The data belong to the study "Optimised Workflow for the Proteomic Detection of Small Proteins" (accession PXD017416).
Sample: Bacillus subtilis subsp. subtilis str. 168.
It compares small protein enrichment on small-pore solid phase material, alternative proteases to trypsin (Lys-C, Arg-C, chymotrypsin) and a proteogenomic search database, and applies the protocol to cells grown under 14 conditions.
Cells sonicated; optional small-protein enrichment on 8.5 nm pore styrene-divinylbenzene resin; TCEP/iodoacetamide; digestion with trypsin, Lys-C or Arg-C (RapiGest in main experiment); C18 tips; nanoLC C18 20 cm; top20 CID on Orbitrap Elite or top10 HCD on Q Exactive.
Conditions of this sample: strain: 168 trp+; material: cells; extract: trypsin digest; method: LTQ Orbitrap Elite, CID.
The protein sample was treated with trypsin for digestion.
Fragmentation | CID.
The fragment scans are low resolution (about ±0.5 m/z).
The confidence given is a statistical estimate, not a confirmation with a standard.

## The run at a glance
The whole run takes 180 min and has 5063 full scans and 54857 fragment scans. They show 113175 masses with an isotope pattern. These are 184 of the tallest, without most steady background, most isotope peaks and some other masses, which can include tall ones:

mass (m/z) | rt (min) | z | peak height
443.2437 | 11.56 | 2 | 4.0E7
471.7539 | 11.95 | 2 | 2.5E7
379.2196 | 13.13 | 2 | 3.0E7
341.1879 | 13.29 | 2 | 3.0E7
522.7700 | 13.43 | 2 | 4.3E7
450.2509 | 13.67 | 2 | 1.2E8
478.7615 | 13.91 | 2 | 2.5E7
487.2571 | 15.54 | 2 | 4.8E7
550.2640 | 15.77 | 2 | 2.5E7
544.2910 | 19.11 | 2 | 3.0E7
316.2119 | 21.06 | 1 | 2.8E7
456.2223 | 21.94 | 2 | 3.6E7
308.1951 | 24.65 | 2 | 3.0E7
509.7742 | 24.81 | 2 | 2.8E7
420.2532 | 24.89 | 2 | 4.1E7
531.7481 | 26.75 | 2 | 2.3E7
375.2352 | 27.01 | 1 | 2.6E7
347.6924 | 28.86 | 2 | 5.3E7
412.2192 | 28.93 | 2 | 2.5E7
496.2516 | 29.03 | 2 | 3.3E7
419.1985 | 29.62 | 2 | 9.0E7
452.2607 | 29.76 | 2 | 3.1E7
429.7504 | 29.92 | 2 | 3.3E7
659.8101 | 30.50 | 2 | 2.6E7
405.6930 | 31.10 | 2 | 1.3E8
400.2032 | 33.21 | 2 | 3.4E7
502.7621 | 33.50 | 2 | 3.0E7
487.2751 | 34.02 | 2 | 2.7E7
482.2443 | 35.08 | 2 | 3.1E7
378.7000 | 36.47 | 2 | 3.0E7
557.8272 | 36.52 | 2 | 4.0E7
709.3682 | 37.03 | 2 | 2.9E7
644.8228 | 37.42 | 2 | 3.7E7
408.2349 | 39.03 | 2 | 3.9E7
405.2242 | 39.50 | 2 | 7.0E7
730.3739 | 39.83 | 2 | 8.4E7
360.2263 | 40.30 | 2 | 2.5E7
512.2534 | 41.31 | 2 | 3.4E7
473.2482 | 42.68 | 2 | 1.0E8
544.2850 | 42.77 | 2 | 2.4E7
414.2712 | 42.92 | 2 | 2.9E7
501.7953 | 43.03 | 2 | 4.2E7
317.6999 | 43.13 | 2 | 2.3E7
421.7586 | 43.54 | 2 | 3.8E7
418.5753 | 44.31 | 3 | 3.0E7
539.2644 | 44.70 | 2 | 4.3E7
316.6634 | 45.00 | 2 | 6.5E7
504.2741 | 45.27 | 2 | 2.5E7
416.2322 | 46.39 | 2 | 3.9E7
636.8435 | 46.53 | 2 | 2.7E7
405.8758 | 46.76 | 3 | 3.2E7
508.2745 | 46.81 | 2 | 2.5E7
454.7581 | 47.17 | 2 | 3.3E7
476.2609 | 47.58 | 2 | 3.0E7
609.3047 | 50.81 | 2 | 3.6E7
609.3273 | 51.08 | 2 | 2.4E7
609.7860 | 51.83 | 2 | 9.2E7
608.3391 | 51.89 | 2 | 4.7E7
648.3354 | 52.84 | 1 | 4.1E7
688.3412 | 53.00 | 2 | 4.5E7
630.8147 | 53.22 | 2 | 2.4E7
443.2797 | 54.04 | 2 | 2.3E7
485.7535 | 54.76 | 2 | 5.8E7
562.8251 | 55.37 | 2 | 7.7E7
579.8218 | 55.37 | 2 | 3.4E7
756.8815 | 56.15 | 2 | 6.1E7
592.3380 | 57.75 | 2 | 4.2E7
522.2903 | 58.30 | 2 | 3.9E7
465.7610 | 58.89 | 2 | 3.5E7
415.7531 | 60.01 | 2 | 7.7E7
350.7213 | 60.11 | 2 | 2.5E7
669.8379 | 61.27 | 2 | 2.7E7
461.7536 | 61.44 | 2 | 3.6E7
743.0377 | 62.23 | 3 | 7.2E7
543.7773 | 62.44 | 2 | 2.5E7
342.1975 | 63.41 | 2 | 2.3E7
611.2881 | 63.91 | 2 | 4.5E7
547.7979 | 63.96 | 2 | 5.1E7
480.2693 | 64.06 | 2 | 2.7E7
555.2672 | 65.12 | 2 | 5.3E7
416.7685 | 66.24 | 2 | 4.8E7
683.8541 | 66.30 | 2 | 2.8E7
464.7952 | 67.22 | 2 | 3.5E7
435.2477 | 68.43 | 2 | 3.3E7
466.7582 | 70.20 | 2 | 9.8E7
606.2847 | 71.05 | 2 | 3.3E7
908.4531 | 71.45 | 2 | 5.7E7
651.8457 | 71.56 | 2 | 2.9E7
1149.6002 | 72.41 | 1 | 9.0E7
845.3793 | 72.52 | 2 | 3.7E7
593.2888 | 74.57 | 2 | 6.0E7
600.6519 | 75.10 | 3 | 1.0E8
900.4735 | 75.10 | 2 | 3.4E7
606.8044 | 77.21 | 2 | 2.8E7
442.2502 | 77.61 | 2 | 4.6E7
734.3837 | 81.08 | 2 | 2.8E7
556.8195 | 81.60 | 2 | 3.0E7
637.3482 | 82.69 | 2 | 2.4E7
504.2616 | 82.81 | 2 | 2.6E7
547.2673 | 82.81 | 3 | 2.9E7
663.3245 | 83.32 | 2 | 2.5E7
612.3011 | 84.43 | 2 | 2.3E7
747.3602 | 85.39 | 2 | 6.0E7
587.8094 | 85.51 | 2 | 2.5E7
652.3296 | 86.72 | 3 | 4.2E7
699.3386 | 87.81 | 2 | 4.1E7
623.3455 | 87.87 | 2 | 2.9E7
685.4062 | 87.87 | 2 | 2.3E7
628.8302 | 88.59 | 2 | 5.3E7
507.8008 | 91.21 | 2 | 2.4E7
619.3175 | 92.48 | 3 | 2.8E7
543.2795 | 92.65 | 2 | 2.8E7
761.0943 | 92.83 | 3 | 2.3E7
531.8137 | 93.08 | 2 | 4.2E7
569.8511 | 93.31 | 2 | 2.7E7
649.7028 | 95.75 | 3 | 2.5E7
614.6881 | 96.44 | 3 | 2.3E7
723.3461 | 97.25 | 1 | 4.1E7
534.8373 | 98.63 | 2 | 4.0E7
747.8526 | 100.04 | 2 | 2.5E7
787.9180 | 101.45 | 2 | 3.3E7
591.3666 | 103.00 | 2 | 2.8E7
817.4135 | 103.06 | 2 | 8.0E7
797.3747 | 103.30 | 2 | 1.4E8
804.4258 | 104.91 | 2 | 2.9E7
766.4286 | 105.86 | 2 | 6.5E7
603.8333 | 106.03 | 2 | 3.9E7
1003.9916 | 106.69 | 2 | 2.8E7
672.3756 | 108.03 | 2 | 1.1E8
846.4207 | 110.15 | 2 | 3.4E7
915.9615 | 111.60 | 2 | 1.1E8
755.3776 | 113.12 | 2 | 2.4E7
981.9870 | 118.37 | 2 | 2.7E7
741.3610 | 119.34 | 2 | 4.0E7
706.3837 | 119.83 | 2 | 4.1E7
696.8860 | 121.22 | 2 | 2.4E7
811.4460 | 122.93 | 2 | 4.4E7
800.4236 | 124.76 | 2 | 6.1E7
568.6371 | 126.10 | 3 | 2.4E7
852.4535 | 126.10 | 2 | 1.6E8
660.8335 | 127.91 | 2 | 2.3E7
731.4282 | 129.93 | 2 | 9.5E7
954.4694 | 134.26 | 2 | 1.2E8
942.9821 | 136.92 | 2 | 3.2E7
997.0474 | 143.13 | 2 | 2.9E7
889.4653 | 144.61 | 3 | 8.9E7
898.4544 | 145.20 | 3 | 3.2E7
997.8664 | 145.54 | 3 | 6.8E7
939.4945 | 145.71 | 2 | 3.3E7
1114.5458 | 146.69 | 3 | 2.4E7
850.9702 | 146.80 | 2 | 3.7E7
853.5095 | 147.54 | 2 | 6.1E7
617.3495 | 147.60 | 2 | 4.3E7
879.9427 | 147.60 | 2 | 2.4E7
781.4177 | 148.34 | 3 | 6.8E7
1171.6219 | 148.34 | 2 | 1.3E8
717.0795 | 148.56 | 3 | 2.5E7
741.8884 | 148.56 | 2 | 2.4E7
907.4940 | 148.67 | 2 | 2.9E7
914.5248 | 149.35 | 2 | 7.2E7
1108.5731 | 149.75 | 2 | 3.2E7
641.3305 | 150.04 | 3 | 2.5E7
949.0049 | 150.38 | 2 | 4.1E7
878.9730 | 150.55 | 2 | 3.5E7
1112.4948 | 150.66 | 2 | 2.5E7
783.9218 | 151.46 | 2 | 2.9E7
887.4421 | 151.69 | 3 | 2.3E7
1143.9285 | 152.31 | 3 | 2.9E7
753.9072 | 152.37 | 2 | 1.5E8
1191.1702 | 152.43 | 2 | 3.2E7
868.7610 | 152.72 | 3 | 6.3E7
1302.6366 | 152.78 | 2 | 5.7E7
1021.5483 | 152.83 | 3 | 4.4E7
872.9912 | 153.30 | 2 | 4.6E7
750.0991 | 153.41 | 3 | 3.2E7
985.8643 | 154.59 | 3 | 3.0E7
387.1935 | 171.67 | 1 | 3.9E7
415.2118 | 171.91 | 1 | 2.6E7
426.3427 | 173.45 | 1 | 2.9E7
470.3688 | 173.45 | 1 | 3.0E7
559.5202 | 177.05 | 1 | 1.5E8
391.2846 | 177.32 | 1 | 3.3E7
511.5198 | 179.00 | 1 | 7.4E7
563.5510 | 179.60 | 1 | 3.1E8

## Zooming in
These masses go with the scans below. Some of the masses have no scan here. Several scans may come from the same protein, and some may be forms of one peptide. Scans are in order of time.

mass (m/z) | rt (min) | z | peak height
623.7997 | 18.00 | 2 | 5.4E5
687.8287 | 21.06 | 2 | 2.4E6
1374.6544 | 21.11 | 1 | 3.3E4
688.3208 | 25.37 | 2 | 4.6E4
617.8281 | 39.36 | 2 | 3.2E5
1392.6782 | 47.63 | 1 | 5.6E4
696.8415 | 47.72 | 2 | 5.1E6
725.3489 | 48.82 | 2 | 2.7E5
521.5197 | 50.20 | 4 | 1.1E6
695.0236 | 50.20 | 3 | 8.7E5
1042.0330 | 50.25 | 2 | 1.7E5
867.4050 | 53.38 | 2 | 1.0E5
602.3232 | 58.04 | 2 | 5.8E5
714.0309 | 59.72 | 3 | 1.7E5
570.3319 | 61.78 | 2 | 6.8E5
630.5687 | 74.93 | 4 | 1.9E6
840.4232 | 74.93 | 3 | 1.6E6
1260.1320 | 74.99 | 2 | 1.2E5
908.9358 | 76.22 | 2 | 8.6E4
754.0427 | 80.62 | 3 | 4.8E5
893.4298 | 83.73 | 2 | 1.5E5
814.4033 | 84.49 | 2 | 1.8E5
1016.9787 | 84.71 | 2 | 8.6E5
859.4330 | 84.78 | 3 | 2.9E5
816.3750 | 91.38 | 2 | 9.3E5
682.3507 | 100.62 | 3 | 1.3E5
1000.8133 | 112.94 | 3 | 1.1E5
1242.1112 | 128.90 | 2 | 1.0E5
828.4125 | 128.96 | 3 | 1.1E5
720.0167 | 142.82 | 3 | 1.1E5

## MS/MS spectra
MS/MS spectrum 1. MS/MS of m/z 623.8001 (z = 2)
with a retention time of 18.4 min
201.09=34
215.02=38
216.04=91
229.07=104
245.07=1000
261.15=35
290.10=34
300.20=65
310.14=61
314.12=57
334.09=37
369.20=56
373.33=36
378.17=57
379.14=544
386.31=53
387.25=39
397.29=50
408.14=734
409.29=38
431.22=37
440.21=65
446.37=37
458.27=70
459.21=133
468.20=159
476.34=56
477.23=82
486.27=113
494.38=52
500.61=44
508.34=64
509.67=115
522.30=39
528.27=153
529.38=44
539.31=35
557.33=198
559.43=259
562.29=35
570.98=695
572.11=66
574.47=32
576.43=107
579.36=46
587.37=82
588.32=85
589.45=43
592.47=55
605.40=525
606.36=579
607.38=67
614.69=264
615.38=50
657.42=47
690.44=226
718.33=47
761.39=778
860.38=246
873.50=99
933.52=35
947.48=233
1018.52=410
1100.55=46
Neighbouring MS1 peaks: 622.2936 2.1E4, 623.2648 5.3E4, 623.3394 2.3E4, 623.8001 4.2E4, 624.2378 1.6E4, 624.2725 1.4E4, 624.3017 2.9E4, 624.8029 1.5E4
Peak annotations:
  576.43 y5
  690.44 y6
  761.39 y7
  860.38 y8
  947.48 y9
  1018.52 y10
  509.67 y10²⁺
  574.47 y11²⁺
  229.07 b2
  300.20 b3
  387.25 b4
  486.27 b5
  557.33 b6
  1100.55 b11
  369.20 b4-H2O
  468.20 b5-H2O
  539.31 b6-H2O
  201.09 a2
  458.27 a5
  614.69 prec-H2O²⁺
Proposed peptides:
1) VEASVANNEADK [0.99]

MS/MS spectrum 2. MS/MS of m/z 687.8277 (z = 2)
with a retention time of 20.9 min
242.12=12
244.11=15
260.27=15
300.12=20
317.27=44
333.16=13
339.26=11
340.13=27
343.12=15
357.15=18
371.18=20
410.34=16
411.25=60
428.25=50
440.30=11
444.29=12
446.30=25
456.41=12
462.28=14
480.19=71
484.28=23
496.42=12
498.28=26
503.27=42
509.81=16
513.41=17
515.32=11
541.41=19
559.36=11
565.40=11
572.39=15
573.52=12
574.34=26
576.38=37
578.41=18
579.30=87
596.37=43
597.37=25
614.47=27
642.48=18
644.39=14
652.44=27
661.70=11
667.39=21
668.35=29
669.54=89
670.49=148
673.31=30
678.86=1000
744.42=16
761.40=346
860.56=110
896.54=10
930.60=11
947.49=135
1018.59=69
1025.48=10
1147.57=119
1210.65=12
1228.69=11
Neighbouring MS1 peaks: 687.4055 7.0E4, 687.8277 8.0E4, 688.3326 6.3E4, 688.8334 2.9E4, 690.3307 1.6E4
Compared with scan 1, this peptide measures about 128.06 Da heavier. The peaks in common include scan 1's y5, y7, y8, y9, y10 and y11²⁺. Shifted by that mass: that scan's b3 to 428.25 (b4 here), b5 to 614.47 (b6 here).
Peak annotations:
  576.38 y5
  761.40 y7
  860.56 y8
  947.49 y9
  1018.59 y10
  1147.57 y11
  574.34 y11²⁺
  428.25 b4
  614.47 b6
  673.31 y6-NH3
  340.13 b3-NH3
  411.25 b4-NH3
  498.28 b5-NH3
  596.37 b6-H2O
  667.39 b7-H2O
  668.35 b7-NH3
  678.86 prec-H2O²⁺
Proposed peptides:
1) QVEASVANNEADK [0.99]

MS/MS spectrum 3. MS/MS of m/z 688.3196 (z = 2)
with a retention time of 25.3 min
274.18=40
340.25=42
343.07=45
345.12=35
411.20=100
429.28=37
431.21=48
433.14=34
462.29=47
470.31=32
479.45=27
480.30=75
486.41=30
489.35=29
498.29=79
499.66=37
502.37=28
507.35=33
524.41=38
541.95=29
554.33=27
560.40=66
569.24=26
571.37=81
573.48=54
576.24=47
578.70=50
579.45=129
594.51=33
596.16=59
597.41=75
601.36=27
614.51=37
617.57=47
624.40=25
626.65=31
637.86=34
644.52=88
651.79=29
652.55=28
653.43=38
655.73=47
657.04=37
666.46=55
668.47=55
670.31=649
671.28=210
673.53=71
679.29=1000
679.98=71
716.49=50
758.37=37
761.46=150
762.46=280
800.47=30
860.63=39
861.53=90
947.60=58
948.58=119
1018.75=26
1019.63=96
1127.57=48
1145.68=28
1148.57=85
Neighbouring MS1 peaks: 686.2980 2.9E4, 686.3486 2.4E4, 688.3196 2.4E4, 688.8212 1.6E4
Peak annotations:
  462.29 y4
  762.46 y7
  861.53 y8
  948.58 y9
  1019.63 y10
  1148.57 y11
  624.40 y12²⁺
  614.51 b6
  800.47 b8
  340.25 b3-NH3
  411.20 b4-NH3
  498.29 b5-NH3
  597.41 b6-NH3
  668.47 b7-NH3
  679.29 prec-H2O²⁺
Proposed peptides:
1) QVEASVAN[Deamidated]NEADK [0.95]

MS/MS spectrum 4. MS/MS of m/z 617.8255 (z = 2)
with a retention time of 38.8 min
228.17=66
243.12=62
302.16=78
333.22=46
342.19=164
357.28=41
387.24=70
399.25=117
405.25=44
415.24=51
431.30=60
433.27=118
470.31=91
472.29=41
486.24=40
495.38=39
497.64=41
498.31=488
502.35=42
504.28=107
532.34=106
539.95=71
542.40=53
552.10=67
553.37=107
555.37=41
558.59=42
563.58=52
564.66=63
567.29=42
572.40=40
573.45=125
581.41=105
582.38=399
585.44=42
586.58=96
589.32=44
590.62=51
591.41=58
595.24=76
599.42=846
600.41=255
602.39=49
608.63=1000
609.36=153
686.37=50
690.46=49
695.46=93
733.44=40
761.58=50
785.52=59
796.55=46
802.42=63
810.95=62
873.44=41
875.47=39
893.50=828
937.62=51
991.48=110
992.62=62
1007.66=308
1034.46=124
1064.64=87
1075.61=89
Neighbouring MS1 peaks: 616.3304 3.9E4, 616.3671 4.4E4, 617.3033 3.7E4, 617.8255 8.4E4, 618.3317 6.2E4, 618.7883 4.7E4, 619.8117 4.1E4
Peak annotations:
  433.27 y4
  532.34 y5
  695.46 y6
  796.55 y7
  893.50 y8
  1007.66 y9
  504.28 y9²⁺
  1064.64 y10
  228.17 b2
  342.19 b3
  802.42 b7
  873.44 b8
  243.12 y2-H2O
  415.24 y4-H2O
  875.47 y8-H2O
  686.37 b6-NH3
  608.63 prec-H2O²⁺
Proposed peptides:
1) [Carbamidomethyl]-LGNPTYVATNK [0.80]

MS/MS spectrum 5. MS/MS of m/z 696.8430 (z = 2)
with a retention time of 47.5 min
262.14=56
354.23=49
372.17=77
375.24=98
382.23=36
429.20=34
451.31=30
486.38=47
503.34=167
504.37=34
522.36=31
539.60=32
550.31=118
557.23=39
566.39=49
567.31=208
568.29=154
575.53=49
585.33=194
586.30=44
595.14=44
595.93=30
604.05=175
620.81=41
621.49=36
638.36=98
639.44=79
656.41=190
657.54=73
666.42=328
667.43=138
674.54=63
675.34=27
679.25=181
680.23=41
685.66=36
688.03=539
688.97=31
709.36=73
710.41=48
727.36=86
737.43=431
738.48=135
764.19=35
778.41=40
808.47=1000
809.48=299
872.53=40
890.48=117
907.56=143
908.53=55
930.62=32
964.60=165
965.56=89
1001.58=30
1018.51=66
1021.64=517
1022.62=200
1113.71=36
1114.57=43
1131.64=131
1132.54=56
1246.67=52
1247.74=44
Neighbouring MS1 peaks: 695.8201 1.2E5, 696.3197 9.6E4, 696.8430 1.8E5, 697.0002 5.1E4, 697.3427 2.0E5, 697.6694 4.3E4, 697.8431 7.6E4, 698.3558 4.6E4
Peak annotations:
  262.14 y2
  375.24 y3
  503.34 y4
  666.42 y5
  737.43 y6
  808.47 y7
  907.56 y8
  964.60 y9
  1021.64 y10
  575.53 y11²⁺
  604.05 y12²⁺
  372.17 b4
  429.20 b5
  585.33 b7
  656.41 b8
  727.36 b9
  890.48 b10
  1018.51 b11
  1131.64 b12
  1246.67 b13
  354.23 b4-H2O
  567.31 b7-H2O
  638.36 b8-H2O
  709.36 b9-H2O
  872.53 b10-H2O
  1001.58 b11-NH3
  1113.71 b12-H2O
  1114.57 b12-NH3
  688.03 prec-H2O²⁺
  504.37 y4 M+1
  586.30 b7 M+1
  657.54 b8 M+1
  667.43 y5 M+1
  738.48 y6 M+1
  809.48 y7 M+1
  908.53 y8 M+1
  965.56 y9 M+1
  1022.62 y10 M+1
  1247.74 b13 M+1
Proposed peptides:
1) ADGQGGVAAYQIDK [0.99]

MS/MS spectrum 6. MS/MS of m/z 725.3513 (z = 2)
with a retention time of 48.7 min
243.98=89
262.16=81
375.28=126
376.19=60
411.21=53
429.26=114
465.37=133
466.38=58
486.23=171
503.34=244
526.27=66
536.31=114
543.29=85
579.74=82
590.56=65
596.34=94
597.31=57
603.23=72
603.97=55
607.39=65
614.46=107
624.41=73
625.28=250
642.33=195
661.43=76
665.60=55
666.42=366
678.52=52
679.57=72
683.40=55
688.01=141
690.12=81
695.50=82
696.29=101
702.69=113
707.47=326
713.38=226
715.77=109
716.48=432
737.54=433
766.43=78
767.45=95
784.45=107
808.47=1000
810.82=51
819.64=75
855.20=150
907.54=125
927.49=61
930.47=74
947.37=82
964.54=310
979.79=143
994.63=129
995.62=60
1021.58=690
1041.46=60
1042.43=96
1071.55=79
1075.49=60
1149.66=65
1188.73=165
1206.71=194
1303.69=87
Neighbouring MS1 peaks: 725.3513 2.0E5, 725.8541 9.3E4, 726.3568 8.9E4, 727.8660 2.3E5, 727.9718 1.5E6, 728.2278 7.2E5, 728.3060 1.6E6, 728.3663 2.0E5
Peak annotations:
  262.16 y2
  375.28 y3
  503.34 y4
  666.42 y5
  737.54 y6
  808.47 y7
  907.54 y8
  964.54 y9
  1021.58 y10
  1149.66 y11
  1206.71 y12
  603.97 y12²⁺
  661.43 y13²⁺
  429.26 b4
  486.23 b5
  543.29 b6
  642.33 b7
  713.38 b8
  784.45 b9
  947.37 b10
  1075.49 b11
  1303.69 b13
  411.21 b4-H2O
  526.27 b6-NH3
  624.41 b7-H2O
  625.28 b7-NH3
  696.29 b8-NH3
  766.43 b9-H2O
  767.45 b9-NH3
  930.47 b10-NH3
  1188.73 b12 or y12-H2O
  716.48 prec-H2O²⁺
Proposed peptides:
1) [Carbamidomethyl]-ADGQGGVAAYQIDK [0.50]
2) AD[Carbamidomethyl]GQGGVAAYQIDK [0.15]
Too few site-determining ions to place the modification firmly.

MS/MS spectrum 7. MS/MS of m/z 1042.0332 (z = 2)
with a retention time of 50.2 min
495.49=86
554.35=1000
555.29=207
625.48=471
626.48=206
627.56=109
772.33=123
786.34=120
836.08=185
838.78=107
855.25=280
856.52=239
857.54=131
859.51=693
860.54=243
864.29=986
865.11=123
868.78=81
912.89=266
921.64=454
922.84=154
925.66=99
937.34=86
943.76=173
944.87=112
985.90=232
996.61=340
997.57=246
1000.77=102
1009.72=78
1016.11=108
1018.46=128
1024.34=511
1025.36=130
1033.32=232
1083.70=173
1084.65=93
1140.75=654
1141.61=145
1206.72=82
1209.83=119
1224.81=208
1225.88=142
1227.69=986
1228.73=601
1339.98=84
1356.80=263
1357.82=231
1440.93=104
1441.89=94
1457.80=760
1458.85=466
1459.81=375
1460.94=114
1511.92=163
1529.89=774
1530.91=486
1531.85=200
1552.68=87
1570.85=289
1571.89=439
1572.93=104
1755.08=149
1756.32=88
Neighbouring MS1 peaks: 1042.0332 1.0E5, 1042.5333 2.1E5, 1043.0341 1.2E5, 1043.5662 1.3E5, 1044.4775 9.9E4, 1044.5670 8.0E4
Peak annotations:
  554.35 y6
  625.48 y7
  859.51 y9
  996.61 y10
  1083.70 y11
  1140.75 y12
  1227.69 y13
  1356.80 y14
  1457.80 y15
  1570.85 y16
  864.29 y18²⁺
  921.64 y19²⁺
  626.48 b6
  856.52 b8
  943.76 b9
  1000.77 b10
  1224.81 b12
  1529.89 b15
  1755.08 b18
  495.49 b5-H2O
  925.66 b9-H2O
  1206.72 b12-H2O
  1511.92 b15-H2O
  1033.32 prec-H2O²⁺
  555.29 y6 M+1
  627.56 b6 M+1
  857.54 b8 M+1
  860.54 y9 M+1
  944.87 b9 M+1
  997.57 y10 M+1
  1084.65 y11 M+1
  1141.61 y12 M+1
  1225.88 b12 M+1
  1228.73 y13 M+1
  1357.82 y14 M+1
  1530.91 b15 M+1
Proposed peptides:
1) LKDGVLTESGSHSFAPGAGPR [0.99]

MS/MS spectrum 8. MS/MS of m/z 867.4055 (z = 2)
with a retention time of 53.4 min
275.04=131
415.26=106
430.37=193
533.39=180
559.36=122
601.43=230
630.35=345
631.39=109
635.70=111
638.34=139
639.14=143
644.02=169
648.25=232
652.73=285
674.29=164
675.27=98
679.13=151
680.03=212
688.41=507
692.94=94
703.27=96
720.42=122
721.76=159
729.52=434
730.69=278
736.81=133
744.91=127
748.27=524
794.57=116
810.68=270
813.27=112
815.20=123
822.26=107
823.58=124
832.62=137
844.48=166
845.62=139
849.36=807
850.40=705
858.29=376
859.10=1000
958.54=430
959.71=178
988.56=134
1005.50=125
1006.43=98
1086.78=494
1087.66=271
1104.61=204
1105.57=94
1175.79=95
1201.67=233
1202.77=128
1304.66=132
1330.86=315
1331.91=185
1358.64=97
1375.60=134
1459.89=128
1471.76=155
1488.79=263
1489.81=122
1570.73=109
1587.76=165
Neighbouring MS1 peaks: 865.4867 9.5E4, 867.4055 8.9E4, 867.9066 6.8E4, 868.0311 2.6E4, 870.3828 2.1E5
Peak annotations:
  430.37 y4
  559.36 y5
  630.35 y6
  729.52 y7
  844.48 y8
  958.54 y9
  1086.78 y10
  1201.67 y11
  601.43 y11²⁺
  1330.86 y12
  1459.89 y13
  810.68 y14²⁺
  275.04 b2
  533.39 b4
  648.25 b5
  1005.50 b8
  1104.61 b9
  1304.66 b11
  1375.60 b12
  688.41 b12²⁺
  1488.79 b13
  1587.76 b14
  794.57 b14²⁺
  1358.64 b12-NH3
  1471.76 b13-NH3
  1570.73 b14-NH3
  748.27 a6
  858.29 prec-H2O²⁺
  631.39 y6 M+1
  959.71 y9 M+1
  1006.43 b8 M+1
  1087.66 y10 M+1
  1105.57 b9 M+1
  1202.77 y11 M+1
  1331.91 y12 M+1
  1489.81 b13 M+1
Proposed peptides:
1) NC[Carbamidomethyl]EEDKNDVAEALVK [0.99]

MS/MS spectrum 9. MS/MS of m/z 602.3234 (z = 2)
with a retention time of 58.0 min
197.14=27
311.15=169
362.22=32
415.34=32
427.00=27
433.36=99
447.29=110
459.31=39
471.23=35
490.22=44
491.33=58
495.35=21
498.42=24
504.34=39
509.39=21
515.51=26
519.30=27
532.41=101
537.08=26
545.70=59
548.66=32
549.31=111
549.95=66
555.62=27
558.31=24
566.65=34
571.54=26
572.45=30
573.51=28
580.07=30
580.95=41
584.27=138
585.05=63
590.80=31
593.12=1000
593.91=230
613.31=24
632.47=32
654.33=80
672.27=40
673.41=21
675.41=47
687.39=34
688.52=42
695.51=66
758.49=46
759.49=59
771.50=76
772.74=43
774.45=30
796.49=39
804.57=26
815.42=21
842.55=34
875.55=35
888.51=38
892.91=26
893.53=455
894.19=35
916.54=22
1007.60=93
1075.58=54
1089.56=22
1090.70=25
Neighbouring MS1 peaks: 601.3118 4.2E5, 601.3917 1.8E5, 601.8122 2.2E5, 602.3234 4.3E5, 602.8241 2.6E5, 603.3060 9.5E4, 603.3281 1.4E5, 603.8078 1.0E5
Peak annotations: no ion series assigned
Proposed peptides: no reliable match

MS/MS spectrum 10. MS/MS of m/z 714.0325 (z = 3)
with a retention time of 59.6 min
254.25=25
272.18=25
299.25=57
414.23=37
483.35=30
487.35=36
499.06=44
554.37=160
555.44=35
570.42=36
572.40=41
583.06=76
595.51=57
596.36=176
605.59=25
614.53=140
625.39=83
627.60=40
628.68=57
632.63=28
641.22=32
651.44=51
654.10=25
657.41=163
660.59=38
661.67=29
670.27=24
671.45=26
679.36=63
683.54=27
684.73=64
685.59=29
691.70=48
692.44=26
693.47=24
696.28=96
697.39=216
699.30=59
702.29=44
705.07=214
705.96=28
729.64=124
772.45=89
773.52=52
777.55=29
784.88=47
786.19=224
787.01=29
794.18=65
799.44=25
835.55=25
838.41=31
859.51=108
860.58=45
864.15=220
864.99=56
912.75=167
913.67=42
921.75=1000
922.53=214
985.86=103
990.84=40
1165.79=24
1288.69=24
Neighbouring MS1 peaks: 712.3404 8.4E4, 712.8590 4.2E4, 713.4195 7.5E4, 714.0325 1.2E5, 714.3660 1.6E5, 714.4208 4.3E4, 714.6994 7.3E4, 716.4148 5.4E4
Compared with scan 7, this peptide measures about 57.02 Da heavier. The peaks in common include scan 7's y6, y7, y9, y18²⁺ and y19²⁺. Shifted by that mass: scan 7's b6 to 683.54.
Peak annotations:
  272.18 y2
  554.37 y6
  625.39 y7
  772.45 y8
  859.51 y9
  614.53 y13²⁺
  729.64 y15²⁺
  786.19 y16²⁺
  835.55 y17²⁺
  864.15 y18²⁺
  921.75 y19²⁺
  985.86 y20²⁺
  657.41 y20³⁺
  299.25 b2
  414.23 b3
  570.42 b5
  683.54 b6
  254.25 y2-H2O
  912.75 y19-H2O²⁺
  555.44 y6 M+1
  773.52 y8 M+1
  860.58 y9 M+1
Proposed peptides:
1) [Carbamidomethyl]-LKDGVLTESGSHSFAPGAGPR [0.80]
2) LK[Carbamidomethyl]DGVLTESGSHSFAPGAGPR [0.05]
Too few site-determining ions to place the modification firmly.

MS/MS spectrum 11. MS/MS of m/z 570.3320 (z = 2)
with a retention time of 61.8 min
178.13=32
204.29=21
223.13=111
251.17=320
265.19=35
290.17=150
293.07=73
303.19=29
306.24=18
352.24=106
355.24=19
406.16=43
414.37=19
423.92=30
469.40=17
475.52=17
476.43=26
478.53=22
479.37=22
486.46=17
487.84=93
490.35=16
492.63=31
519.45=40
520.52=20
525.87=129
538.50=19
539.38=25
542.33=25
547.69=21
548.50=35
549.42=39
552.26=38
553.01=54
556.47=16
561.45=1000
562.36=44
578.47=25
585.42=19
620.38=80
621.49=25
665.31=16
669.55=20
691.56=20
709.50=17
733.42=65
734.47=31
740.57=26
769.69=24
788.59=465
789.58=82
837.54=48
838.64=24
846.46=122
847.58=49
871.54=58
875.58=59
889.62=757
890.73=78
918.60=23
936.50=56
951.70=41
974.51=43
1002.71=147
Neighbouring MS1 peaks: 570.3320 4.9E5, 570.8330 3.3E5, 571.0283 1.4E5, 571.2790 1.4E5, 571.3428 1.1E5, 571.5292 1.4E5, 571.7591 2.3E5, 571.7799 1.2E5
Peak annotations:
  204.29 y2
  303.19 y3
  578.47 y5
  788.59 y7
  889.62 y8
  1002.71 y9
  251.17 b2
  352.24 b3
  709.50 b6
  837.54 b7
  936.50 b8
  871.54 y8-H2O
  918.60 b8-H2O
  223.13 a2
  561.45 prec-H2O²⁺
  789.58 y7 M+1
  838.64 b7 M+1
  890.73 y8 M+1
Proposed peptides:
1) HLTPIFQVGK [0.99]

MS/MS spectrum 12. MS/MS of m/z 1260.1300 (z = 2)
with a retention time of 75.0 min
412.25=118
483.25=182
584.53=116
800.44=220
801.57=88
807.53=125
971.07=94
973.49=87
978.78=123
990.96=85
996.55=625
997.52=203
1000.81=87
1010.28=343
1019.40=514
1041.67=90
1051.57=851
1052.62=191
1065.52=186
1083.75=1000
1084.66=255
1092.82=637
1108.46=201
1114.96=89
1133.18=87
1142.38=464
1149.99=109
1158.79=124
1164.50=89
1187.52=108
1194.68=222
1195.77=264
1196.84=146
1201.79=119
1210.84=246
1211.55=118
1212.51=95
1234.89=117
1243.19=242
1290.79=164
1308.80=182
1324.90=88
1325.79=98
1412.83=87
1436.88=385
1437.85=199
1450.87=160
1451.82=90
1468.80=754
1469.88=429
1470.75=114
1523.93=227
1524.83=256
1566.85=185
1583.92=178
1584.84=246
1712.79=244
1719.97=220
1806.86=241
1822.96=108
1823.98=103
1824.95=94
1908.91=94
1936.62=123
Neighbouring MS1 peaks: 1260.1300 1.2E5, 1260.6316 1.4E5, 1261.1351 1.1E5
Peak annotations:
  584.53 y6
  800.44 y8
  996.55 y10
  1083.75 y11
  1211.55 y12
  1324.90 y13
  1468.80 y15
  1583.92 y16
  1712.79 y17
  1019.40 y20²⁺
  1092.82 y21²⁺
  1142.38 y22²⁺
  1210.84 y23²⁺
  483.25 b4
  807.53 b7
  1051.57 b9
  1108.46 b10
  1195.77 b11
  1308.80 b12
  1436.88 b13
  1523.93 b14
  1719.97 b16
  1806.86 b17
  1158.79 b22²⁺
  1065.52 y11-H2O
  1194.68 y12-NH3
  1450.87 y15-H2O
  1566.85 y16-NH3
  1822.96 y18-H2O
  1010.28 y20-H2O²⁺
  1290.79 b12-H2O
  801.57 y8 M+1
  997.52 y10 M+1
  1052.62 b9 M+1
  1084.66 y11 M+1
  1196.84 b11 M+1
  1212.51 y12 M+1
  1437.85 b13 M+1
  1451.82 y15-H2O M+1
  1469.88 y15 M+1
  1524.83 b14 M+1
  1823.98 y18-H2O M+1
Proposed peptides:
1) VHVFPVQEDGSLQSPVSEAAHTGK [0.99]

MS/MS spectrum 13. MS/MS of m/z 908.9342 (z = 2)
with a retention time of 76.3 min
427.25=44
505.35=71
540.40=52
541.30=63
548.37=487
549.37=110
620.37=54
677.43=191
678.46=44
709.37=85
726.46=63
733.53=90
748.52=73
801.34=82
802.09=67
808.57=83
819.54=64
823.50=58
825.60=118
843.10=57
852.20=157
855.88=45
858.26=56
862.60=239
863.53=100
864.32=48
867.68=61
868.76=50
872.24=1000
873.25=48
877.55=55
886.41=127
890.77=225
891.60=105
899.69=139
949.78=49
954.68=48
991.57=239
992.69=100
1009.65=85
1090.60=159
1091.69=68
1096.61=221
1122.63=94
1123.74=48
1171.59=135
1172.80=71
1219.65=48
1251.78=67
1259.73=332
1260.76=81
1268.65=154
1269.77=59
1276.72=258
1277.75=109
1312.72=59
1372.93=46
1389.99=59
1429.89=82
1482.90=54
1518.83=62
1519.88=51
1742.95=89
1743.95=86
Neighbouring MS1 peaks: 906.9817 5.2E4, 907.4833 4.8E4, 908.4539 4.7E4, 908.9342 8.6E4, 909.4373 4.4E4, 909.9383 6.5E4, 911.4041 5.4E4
Peak annotations:
  505.35 y4
  620.37 y5
  733.53 y6
  862.60 y7
  1009.65 y8
  1096.61 y9
  548.37 y9²⁺
  1259.73 y10
  1372.93 y11
  1429.89 y12
  823.50 y14²⁺
  852.20 y15²⁺
  808.57 b8
  1312.72 b12
  991.57 y8-H2O
  843.10 y15-H2O²⁺
  427.25 b5-H2O
  540.40 b6-H2O
  541.30 b6-NH3
  863.53 y7 M+1
  992.69 y8-H2O M+1
  1260.76 y10 M+1
Proposed peptides:
1) [Carbamidomethyl]-GGSEGIYSFELDTEKK [0.70]
2) GGSE[Carbamidomethyl]GIYSFELDTEKK [0.05]
Too few site-determining ions to place the modification firmly.

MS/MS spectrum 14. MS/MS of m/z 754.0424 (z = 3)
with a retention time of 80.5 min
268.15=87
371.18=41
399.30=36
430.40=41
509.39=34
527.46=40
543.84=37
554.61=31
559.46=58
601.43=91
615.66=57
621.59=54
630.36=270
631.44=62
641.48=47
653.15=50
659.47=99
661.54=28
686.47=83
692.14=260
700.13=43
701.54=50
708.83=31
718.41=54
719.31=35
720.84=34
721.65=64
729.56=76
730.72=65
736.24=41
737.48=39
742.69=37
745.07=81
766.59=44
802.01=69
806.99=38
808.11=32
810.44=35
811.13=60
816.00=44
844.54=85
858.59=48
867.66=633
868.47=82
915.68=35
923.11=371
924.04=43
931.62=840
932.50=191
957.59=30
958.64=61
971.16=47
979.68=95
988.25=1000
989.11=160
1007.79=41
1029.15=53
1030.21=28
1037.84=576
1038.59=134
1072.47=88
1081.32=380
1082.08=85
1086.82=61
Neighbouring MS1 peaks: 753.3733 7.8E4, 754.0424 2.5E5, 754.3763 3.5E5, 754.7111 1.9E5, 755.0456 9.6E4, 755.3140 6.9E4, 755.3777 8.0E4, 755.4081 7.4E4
Compared with scan 8, the neutral mass is about 526.31 Da heavier. Recurring here: scan 8's y5, y6, y7, y8, y9, y10, y11²⁺ and y14²⁺.
Peak annotations:
  430.40 y4
  559.46 y5
  630.36 y6
  729.56 y7
  844.54 y8
  958.64 y9
  1086.82 y10
  543.84 y10²⁺
  601.43 y11²⁺
  810.44 y14²⁺
  867.66 y15²⁺
  931.62 y16²⁺
  988.25 y17²⁺
  659.47 y17³⁺
  1037.84 y18²⁺
  692.14 y18³⁺
  1081.32 y19²⁺
  399.30 b4
  527.46 b5
  641.48 b6
  708.83 b12²⁺
  766.59 b13²⁺
  816.00 b14²⁺
  268.15 b3-H2O
  509.39 b5-H2O
  1072.47 y19-H2O²⁺ or y19-NH3²⁺
  631.44 y6 M+1
Proposed peptides:
1) VSVLQNC[Carbamidomethyl]EEDKNDVAEALVK [0.99]

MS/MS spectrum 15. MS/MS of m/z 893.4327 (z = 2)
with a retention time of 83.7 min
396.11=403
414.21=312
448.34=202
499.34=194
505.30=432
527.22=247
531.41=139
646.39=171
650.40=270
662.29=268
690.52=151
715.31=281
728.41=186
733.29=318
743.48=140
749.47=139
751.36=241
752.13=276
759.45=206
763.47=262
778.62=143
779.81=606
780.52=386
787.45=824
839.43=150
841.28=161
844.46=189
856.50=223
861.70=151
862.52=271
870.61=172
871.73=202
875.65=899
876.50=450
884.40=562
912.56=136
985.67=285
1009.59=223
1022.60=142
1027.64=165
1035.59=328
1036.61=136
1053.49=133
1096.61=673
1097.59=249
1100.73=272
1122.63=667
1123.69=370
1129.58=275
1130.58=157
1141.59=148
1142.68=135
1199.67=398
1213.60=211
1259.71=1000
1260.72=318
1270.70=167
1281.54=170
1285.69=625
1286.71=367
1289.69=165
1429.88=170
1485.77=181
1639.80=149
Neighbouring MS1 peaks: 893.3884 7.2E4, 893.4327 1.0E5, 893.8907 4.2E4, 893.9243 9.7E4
Peak annotations:
  505.30 y4
  733.29 y6
  862.52 y7
  1009.59 y8
  1096.61 y9
  1259.71 y10
  1429.88 y12
  779.81 y13²⁺
  414.21 b5
  527.22 b6
  1053.49 b10
  1281.54 b12
  1639.80 b15
  844.46 y7-H2O
  396.11 b5-H2O
  759.45 b8-H2O
  499.34 a6
  662.29 a7
  715.31 y12²⁺ or y6-H2O
  884.40 prec-H2O²⁺
  1097.59 y9 M+1
  1260.72 y10 M+1
Proposed peptides:
1) [Delta:H(2)C(2)]-GGSEGIYSFELDTEKK [0.75]

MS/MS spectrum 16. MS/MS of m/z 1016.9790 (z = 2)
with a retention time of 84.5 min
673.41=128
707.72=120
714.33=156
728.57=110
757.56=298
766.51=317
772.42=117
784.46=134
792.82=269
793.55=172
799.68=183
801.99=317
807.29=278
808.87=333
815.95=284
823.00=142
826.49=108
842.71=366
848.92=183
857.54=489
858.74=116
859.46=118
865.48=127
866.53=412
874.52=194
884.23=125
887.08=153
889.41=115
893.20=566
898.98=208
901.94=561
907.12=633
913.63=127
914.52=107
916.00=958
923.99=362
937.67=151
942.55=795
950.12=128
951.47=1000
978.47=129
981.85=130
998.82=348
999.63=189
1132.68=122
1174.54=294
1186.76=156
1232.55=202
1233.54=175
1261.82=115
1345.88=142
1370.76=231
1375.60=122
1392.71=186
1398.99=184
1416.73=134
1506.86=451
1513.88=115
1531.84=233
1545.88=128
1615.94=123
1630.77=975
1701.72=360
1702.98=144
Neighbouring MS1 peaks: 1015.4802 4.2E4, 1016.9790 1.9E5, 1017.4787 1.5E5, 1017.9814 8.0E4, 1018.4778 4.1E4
Relative to scan 14, this peptide measures about 227.16 Da lighter. Recurring here: scan 14's b13²⁺. Moved by the same mass, divided by the ion's charge: scan 14's y10 to 859.46 (y8 here), y17²⁺ to 874.52 (y15²⁺ here), y18²⁺ to 923.99 (y16²⁺ here).
Peak annotations:
  859.46 y8
  1232.55 y11
  1392.71 y12
  1506.86 y13
  874.52 y15²⁺
  923.99 y16²⁺
  1174.54 b10
  1416.73 b12
  1531.84 b13
  766.51 b13²⁺
  1630.77 b14
  1701.72 b15
  916.00 b16²⁺
  951.47 b17²⁺
  714.33 y7-NH3
  1375.60 y12-NH3
  784.46 b7-NH3
  913.63 b8-NH3
  1233.54 y11 M+1
Proposed peptides:
1) VSVLQNC[Carbamidomethyl]EEDKNDVAEAL [0.99]

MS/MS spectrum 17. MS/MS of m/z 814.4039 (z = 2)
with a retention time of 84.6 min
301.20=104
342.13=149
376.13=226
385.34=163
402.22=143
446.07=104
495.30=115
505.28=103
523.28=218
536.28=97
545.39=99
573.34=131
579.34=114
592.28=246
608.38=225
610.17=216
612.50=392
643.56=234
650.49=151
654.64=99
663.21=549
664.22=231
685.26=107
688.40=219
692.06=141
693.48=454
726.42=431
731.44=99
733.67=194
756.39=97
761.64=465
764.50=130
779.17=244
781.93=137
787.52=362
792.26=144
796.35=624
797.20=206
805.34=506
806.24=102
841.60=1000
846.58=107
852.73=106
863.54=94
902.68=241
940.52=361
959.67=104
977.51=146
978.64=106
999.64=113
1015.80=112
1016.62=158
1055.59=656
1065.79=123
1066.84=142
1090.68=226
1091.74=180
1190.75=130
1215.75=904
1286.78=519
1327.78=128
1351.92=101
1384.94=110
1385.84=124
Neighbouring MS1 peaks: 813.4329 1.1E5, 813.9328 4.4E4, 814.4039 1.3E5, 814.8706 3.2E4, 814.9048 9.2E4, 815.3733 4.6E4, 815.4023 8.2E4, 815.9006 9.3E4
Peak annotations:
  301.20 y3
  402.22 y4
  612.50 y6
  726.42 y7
  841.60 y8
  940.52 y9
  1055.59 y10
  1215.75 y11
  608.38 y11²⁺
  1286.78 y12
  1385.84 y13
  693.48 y13²⁺
  342.13 b3
  573.34 b5
  688.40 b6
  787.52 b7
  902.68 b8
  1016.62 b9
  1327.78 b12
  1384.94 b13
  545.39 a5
  385.34 a4 or y4-NH3
  805.34 prec-H2O²⁺
Proposed peptides:
1) LEVAC[Carbamidomethyl]DVDNPLTGPK [0.99]

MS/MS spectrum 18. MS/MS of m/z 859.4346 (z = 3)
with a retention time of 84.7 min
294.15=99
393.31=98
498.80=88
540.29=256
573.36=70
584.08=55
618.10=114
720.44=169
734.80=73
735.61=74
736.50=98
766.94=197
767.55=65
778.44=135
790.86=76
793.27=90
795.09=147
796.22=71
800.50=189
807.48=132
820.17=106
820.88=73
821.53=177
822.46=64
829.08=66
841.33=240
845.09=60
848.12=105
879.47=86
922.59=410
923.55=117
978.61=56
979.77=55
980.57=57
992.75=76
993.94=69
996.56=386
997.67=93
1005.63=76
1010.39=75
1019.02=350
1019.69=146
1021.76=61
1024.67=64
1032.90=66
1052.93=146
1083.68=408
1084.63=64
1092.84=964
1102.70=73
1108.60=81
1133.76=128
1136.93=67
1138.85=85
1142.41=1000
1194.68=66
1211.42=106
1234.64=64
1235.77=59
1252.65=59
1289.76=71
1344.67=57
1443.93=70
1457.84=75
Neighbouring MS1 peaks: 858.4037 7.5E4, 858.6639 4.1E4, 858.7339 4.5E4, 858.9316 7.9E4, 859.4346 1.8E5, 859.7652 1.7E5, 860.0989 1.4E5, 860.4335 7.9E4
Peak annotations:
  800.50 y8
  996.56 y10
  498.80 y10²⁺
  1083.68 y11
  734.80 y15²⁺
  1019.02 y20²⁺
  1092.84 y21²⁺
  1142.41 y22²⁺
  807.48 y23³⁺
  294.15 b2
  393.31 b3
  540.29 b4
  736.50 b6
  1108.60 b9
  1252.65 b11
  790.86 b14²⁺
  1136.93 b21²⁺
  978.61 y10-H2O
  1194.68 y12-NH3
  848.12 y17-H2O²⁺
  1234.64 b11-H2O
  997.67 y10 M+1
  1084.63 y11 M+1
  1235.77 b11-H2O M+1
Proposed peptides:
1) [Carbamidomethyl]-VHVFPVQEDGSLQSPVSEAAHTGK [0.25]
2) VH[Carbamidomethyl]VFPVQEDGSLQSPVSEAAHTGK [0.15]
Too few site-determining ions to place the modification firmly.

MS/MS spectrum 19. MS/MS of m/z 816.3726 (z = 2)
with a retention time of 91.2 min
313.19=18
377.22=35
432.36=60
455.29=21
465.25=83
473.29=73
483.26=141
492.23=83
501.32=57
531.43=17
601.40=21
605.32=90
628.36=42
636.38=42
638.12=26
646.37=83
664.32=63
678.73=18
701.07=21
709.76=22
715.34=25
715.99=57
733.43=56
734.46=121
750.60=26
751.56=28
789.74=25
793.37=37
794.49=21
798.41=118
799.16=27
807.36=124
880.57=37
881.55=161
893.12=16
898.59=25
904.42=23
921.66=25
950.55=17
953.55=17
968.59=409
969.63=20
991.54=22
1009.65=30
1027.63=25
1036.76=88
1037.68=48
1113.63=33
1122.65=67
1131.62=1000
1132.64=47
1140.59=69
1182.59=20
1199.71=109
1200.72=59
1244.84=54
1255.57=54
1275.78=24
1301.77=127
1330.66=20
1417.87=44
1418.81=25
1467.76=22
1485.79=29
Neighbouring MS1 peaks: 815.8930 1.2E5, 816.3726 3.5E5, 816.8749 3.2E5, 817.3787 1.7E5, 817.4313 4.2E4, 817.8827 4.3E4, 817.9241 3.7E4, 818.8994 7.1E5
Peak annotations:
  377.22 y3
  492.23 y4
  605.32 y5
  734.46 y6
  881.55 y7
  968.59 y8
  1131.62 y9
  1244.84 y10
  1301.77 y11
  715.99 y12²⁺
  501.32 b6
  664.32 b7
  751.56 b8
  898.59 b9
  1027.63 b10
  1140.59 b11
  1255.57 b12
  1485.79 b14
  950.55 y8-H2O
  1113.63 y9-H2O
  313.19 b4-H2O
  483.26 b6-H2O
  646.37 b7-H2O
  733.43 b8-H2O
  880.57 b9-H2O
  1009.65 b10-H2O
  1122.65 b11-H2O
  1467.76 b14-H2O
  473.29 a6
  636.38 a7
  807.36 prec-H2O²⁺
  969.63 y8 M+1
  1132.64 y9 M+1
Proposed peptides:
1) GGSEGIYSFELDTEK [0.99]

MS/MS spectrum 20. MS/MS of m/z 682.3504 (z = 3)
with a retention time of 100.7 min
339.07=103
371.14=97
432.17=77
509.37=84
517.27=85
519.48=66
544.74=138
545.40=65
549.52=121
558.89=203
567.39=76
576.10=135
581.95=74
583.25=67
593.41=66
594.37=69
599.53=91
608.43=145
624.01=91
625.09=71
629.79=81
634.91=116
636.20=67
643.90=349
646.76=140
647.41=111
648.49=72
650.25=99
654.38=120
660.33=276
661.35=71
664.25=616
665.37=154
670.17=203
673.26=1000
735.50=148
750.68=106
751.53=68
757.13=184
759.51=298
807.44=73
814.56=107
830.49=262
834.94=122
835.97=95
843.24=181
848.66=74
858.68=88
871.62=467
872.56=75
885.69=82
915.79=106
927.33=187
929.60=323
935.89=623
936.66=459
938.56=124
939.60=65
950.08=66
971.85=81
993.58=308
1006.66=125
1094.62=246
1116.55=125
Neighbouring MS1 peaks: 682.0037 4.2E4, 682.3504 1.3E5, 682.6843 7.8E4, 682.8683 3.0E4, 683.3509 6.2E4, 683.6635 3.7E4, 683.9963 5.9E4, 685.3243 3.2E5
Peak annotations:
  432.17 y4
  545.40 y5
  660.33 y6
  759.51 y7
  830.49 y8
  929.60 y9
  834.94 y15²⁺
  885.69 y16²⁺
  509.37 b9²⁺
  1116.55 b10
  558.89 b10²⁺
  608.43 b11²⁺
  643.90 b12²⁺
  807.44 b15²⁺
  599.53 b11-H2O²⁺
  634.91 b12-H2O²⁺
  661.35 y6 M+1
Proposed peptides:
1) AGFTPEHNYVVAVDLGIDK [0.99]

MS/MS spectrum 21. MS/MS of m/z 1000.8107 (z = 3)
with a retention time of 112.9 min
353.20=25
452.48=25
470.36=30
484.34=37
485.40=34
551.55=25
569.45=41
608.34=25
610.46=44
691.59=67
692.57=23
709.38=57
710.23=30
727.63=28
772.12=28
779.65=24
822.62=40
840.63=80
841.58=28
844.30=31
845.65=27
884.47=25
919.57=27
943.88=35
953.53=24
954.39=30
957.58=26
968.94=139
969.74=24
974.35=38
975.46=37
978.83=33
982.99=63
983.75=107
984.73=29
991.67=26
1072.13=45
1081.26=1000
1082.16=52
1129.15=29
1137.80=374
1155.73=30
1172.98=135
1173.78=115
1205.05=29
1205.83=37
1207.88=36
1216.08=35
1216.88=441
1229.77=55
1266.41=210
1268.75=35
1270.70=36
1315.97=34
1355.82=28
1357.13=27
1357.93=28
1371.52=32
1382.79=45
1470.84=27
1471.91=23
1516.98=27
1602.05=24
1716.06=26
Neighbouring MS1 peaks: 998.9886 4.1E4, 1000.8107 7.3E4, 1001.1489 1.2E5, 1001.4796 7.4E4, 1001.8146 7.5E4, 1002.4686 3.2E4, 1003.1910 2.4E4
Peak annotations:
  1268.75 y12
  1355.82 y13
  1470.84 y14
  1081.26 y20²⁺
  1137.80 y21²⁺
  1172.98 y22²⁺
  1216.88 y23²⁺
  1266.41 y24²⁺
  470.36 b4
  569.45 b5
  840.63 b8
  353.20 b3-H2O
  709.38 b7-H2O
  919.57 b9-H2O
  710.23 b7-H2O M+1
  841.58 b8 M+1
  1471.91 y14 M+1
Proposed peptides:
1) EIQVVSAIPDDFTDN[Deamidated]SQGSAIHVTQDGR [0.85]

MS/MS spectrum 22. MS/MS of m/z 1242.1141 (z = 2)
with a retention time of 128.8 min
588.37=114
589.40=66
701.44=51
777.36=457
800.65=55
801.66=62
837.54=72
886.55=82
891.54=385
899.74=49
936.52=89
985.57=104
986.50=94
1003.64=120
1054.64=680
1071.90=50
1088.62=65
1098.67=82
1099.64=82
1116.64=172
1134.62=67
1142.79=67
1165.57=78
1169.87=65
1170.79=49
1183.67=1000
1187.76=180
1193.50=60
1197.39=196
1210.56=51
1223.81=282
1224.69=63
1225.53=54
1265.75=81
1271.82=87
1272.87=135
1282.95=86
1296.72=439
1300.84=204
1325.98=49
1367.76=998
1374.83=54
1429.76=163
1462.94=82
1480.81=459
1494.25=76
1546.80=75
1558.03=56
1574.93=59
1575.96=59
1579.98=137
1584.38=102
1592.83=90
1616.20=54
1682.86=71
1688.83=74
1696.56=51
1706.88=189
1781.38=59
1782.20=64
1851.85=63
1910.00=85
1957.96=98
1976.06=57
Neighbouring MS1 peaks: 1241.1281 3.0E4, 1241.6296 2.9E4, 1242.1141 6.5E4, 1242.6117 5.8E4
Peak annotations:
  777.36 y7
  891.54 y8
  1054.64 y9
  1183.67 y10
  1296.72 y11
  1367.76 y12
  1480.81 y13
  1579.98 y14
  1910.00 y17
  1003.64 b9
  1116.64 b10
  1187.76 b11
  1300.84 b12
  1429.76 b13
  1592.83 b14
  1706.88 b15
  1976.06 b18
  1165.57 y10-H2O
  886.55 b8-H2O
  985.57 b9-H2O
  1098.67 b10-H2O
  1099.64 b10-NH3
  1574.93 b14-H2O
  1688.83 b15-H2O
  1957.96 b18-H2O
  1088.62 a10
  1272.87 a12
Proposed peptides:
1) VMTELSNEVIALEYNPTAGEFR [0.90]

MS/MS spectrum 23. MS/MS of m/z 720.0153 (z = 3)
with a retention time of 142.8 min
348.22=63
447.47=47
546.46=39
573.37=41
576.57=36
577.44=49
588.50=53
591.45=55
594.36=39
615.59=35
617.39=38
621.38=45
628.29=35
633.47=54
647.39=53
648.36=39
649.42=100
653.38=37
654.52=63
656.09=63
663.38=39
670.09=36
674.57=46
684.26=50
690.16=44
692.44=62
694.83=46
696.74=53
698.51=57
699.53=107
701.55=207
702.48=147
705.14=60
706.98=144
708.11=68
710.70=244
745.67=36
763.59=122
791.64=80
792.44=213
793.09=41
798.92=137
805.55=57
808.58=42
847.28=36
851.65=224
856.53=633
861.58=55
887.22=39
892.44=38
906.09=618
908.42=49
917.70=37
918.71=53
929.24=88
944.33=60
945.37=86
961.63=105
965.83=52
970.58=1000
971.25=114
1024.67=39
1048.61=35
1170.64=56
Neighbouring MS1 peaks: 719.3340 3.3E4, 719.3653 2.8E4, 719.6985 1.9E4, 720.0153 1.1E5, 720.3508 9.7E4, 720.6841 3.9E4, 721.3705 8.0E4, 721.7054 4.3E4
Peak annotations:
  792.44 y6
  649.42 y10²⁺
  706.98 y11²⁺
  763.59 y12²⁺
  798.92 y13²⁺
  856.53 y14²⁺
  906.09 y15²⁺
  970.58 y16²⁺
  961.63 y16-H2O²⁺
Proposed peptides:
1) AFEVDALDYLTKPFDEER [0.99]

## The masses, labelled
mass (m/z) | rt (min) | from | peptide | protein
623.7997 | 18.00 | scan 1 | VEASVANNEADK | rpsT
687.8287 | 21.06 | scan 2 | QVEASVANNEADK | rpsT
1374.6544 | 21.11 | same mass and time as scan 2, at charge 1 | QVEASVANNEADK | rpsT
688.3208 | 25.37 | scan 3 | QVEASVAN[Deamidated]NEADK | rpsT
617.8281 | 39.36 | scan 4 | [Carbamidomethyl]-LGNPTYVATNK (uncertain) | pgl, if the peptide is right
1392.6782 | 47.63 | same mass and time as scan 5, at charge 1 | ADGQGGVAAYQIDK | pgl
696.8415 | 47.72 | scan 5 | ADGQGGVAAYQIDK | pgl
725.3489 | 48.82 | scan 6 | [Carbamidomethyl]-ADGQGGVAAYQIDK (only a guess) | pgl, if the peptide is right
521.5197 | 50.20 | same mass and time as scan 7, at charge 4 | LKDGVLTESGSHSFAPGAGPR | pgl
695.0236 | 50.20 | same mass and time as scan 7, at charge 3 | LKDGVLTESGSHSFAPGAGPR | pgl
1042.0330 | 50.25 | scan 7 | LKDGVLTESGSHSFAPGAGPR | pgl
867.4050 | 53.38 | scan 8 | NC[Carbamidomethyl]EEDKNDVAEALVK | yqeI
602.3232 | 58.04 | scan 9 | unlabelled | -
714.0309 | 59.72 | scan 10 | [Carbamidomethyl]-LKDGVLTESGSHSFAPGAGPR (site uncertain) | pgl
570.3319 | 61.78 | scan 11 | HLTPIFQVGK | yqeI
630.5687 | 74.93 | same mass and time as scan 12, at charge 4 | VHVFPVQEDGSLQSPVSEAAHTGK | pgl
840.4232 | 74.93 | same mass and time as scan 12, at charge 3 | VHVFPVQEDGSLQSPVSEAAHTGK | pgl
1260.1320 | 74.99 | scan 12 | VHVFPVQEDGSLQSPVSEAAHTGK | pgl
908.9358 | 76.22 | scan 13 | [Carbamidomethyl]-GGSEGIYSFELDTEKK (uncertain) | pgl, if the peptide is right
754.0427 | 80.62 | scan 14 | VSVLQNC[Carbamidomethyl]EEDKNDVAEALVK | yqeI
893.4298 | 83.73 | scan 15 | [Delta:H(2)C(2)]-GGSEGIYSFELDTEKK (uncertain) | pgl, if the peptide is right
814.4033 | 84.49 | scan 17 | LEVAC[Carbamidomethyl]DVDNPLTGPK | glxK
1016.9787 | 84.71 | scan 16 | VSVLQNC[Carbamidomethyl]EEDKNDVAEAL | yqeI
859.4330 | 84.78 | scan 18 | [Carbamidomethyl]-VHVFPVQEDGSLQSPVSEAAHTGK (only a guess) | pgl, if the peptide is right
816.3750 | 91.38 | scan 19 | GGSEGIYSFELDTEK | pgl
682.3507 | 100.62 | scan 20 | AGFTPEHNYVVAVDLGIDK | pgl
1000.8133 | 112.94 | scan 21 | EIQVVSAIPDDFTDN[Deamidated]SQGSAIHVTQDGR | pgl
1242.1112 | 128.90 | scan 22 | VMTELSNEVIALEYNPTAGEFR | pgl
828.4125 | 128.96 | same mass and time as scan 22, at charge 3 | VMTELSNEVIALEYNPTAGEFR | pgl
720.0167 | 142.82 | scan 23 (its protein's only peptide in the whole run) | AFEVDALDYLTKPFDEER | lytT (rests on one peptide)

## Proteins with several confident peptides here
- Scans 1, 2 and 3: 2 peptides of Small ribosomal subunit protein bS20 (rpsT, P21477). These scans cover residues 34-46 of its 88 residues.
- Scans 5, 7, 10, 12, 19, 20, 21 and 22: 7 peptides of 6-phosphogluconolactonase (pgl, O34499). These scans cover residues 14-28, 61-74, 114-137, 151-169, 175-195 and 208-257 of its 349 residues. Scans 4, 6, 13, 15 and 18 may belong here too.
- Scans 8, 11, 14 and 16: 4 peptides of Probable RNA-binding protein YqeI (yqeI, P54454). These scans cover residues 16-25 and 48-67 of its 96 residues.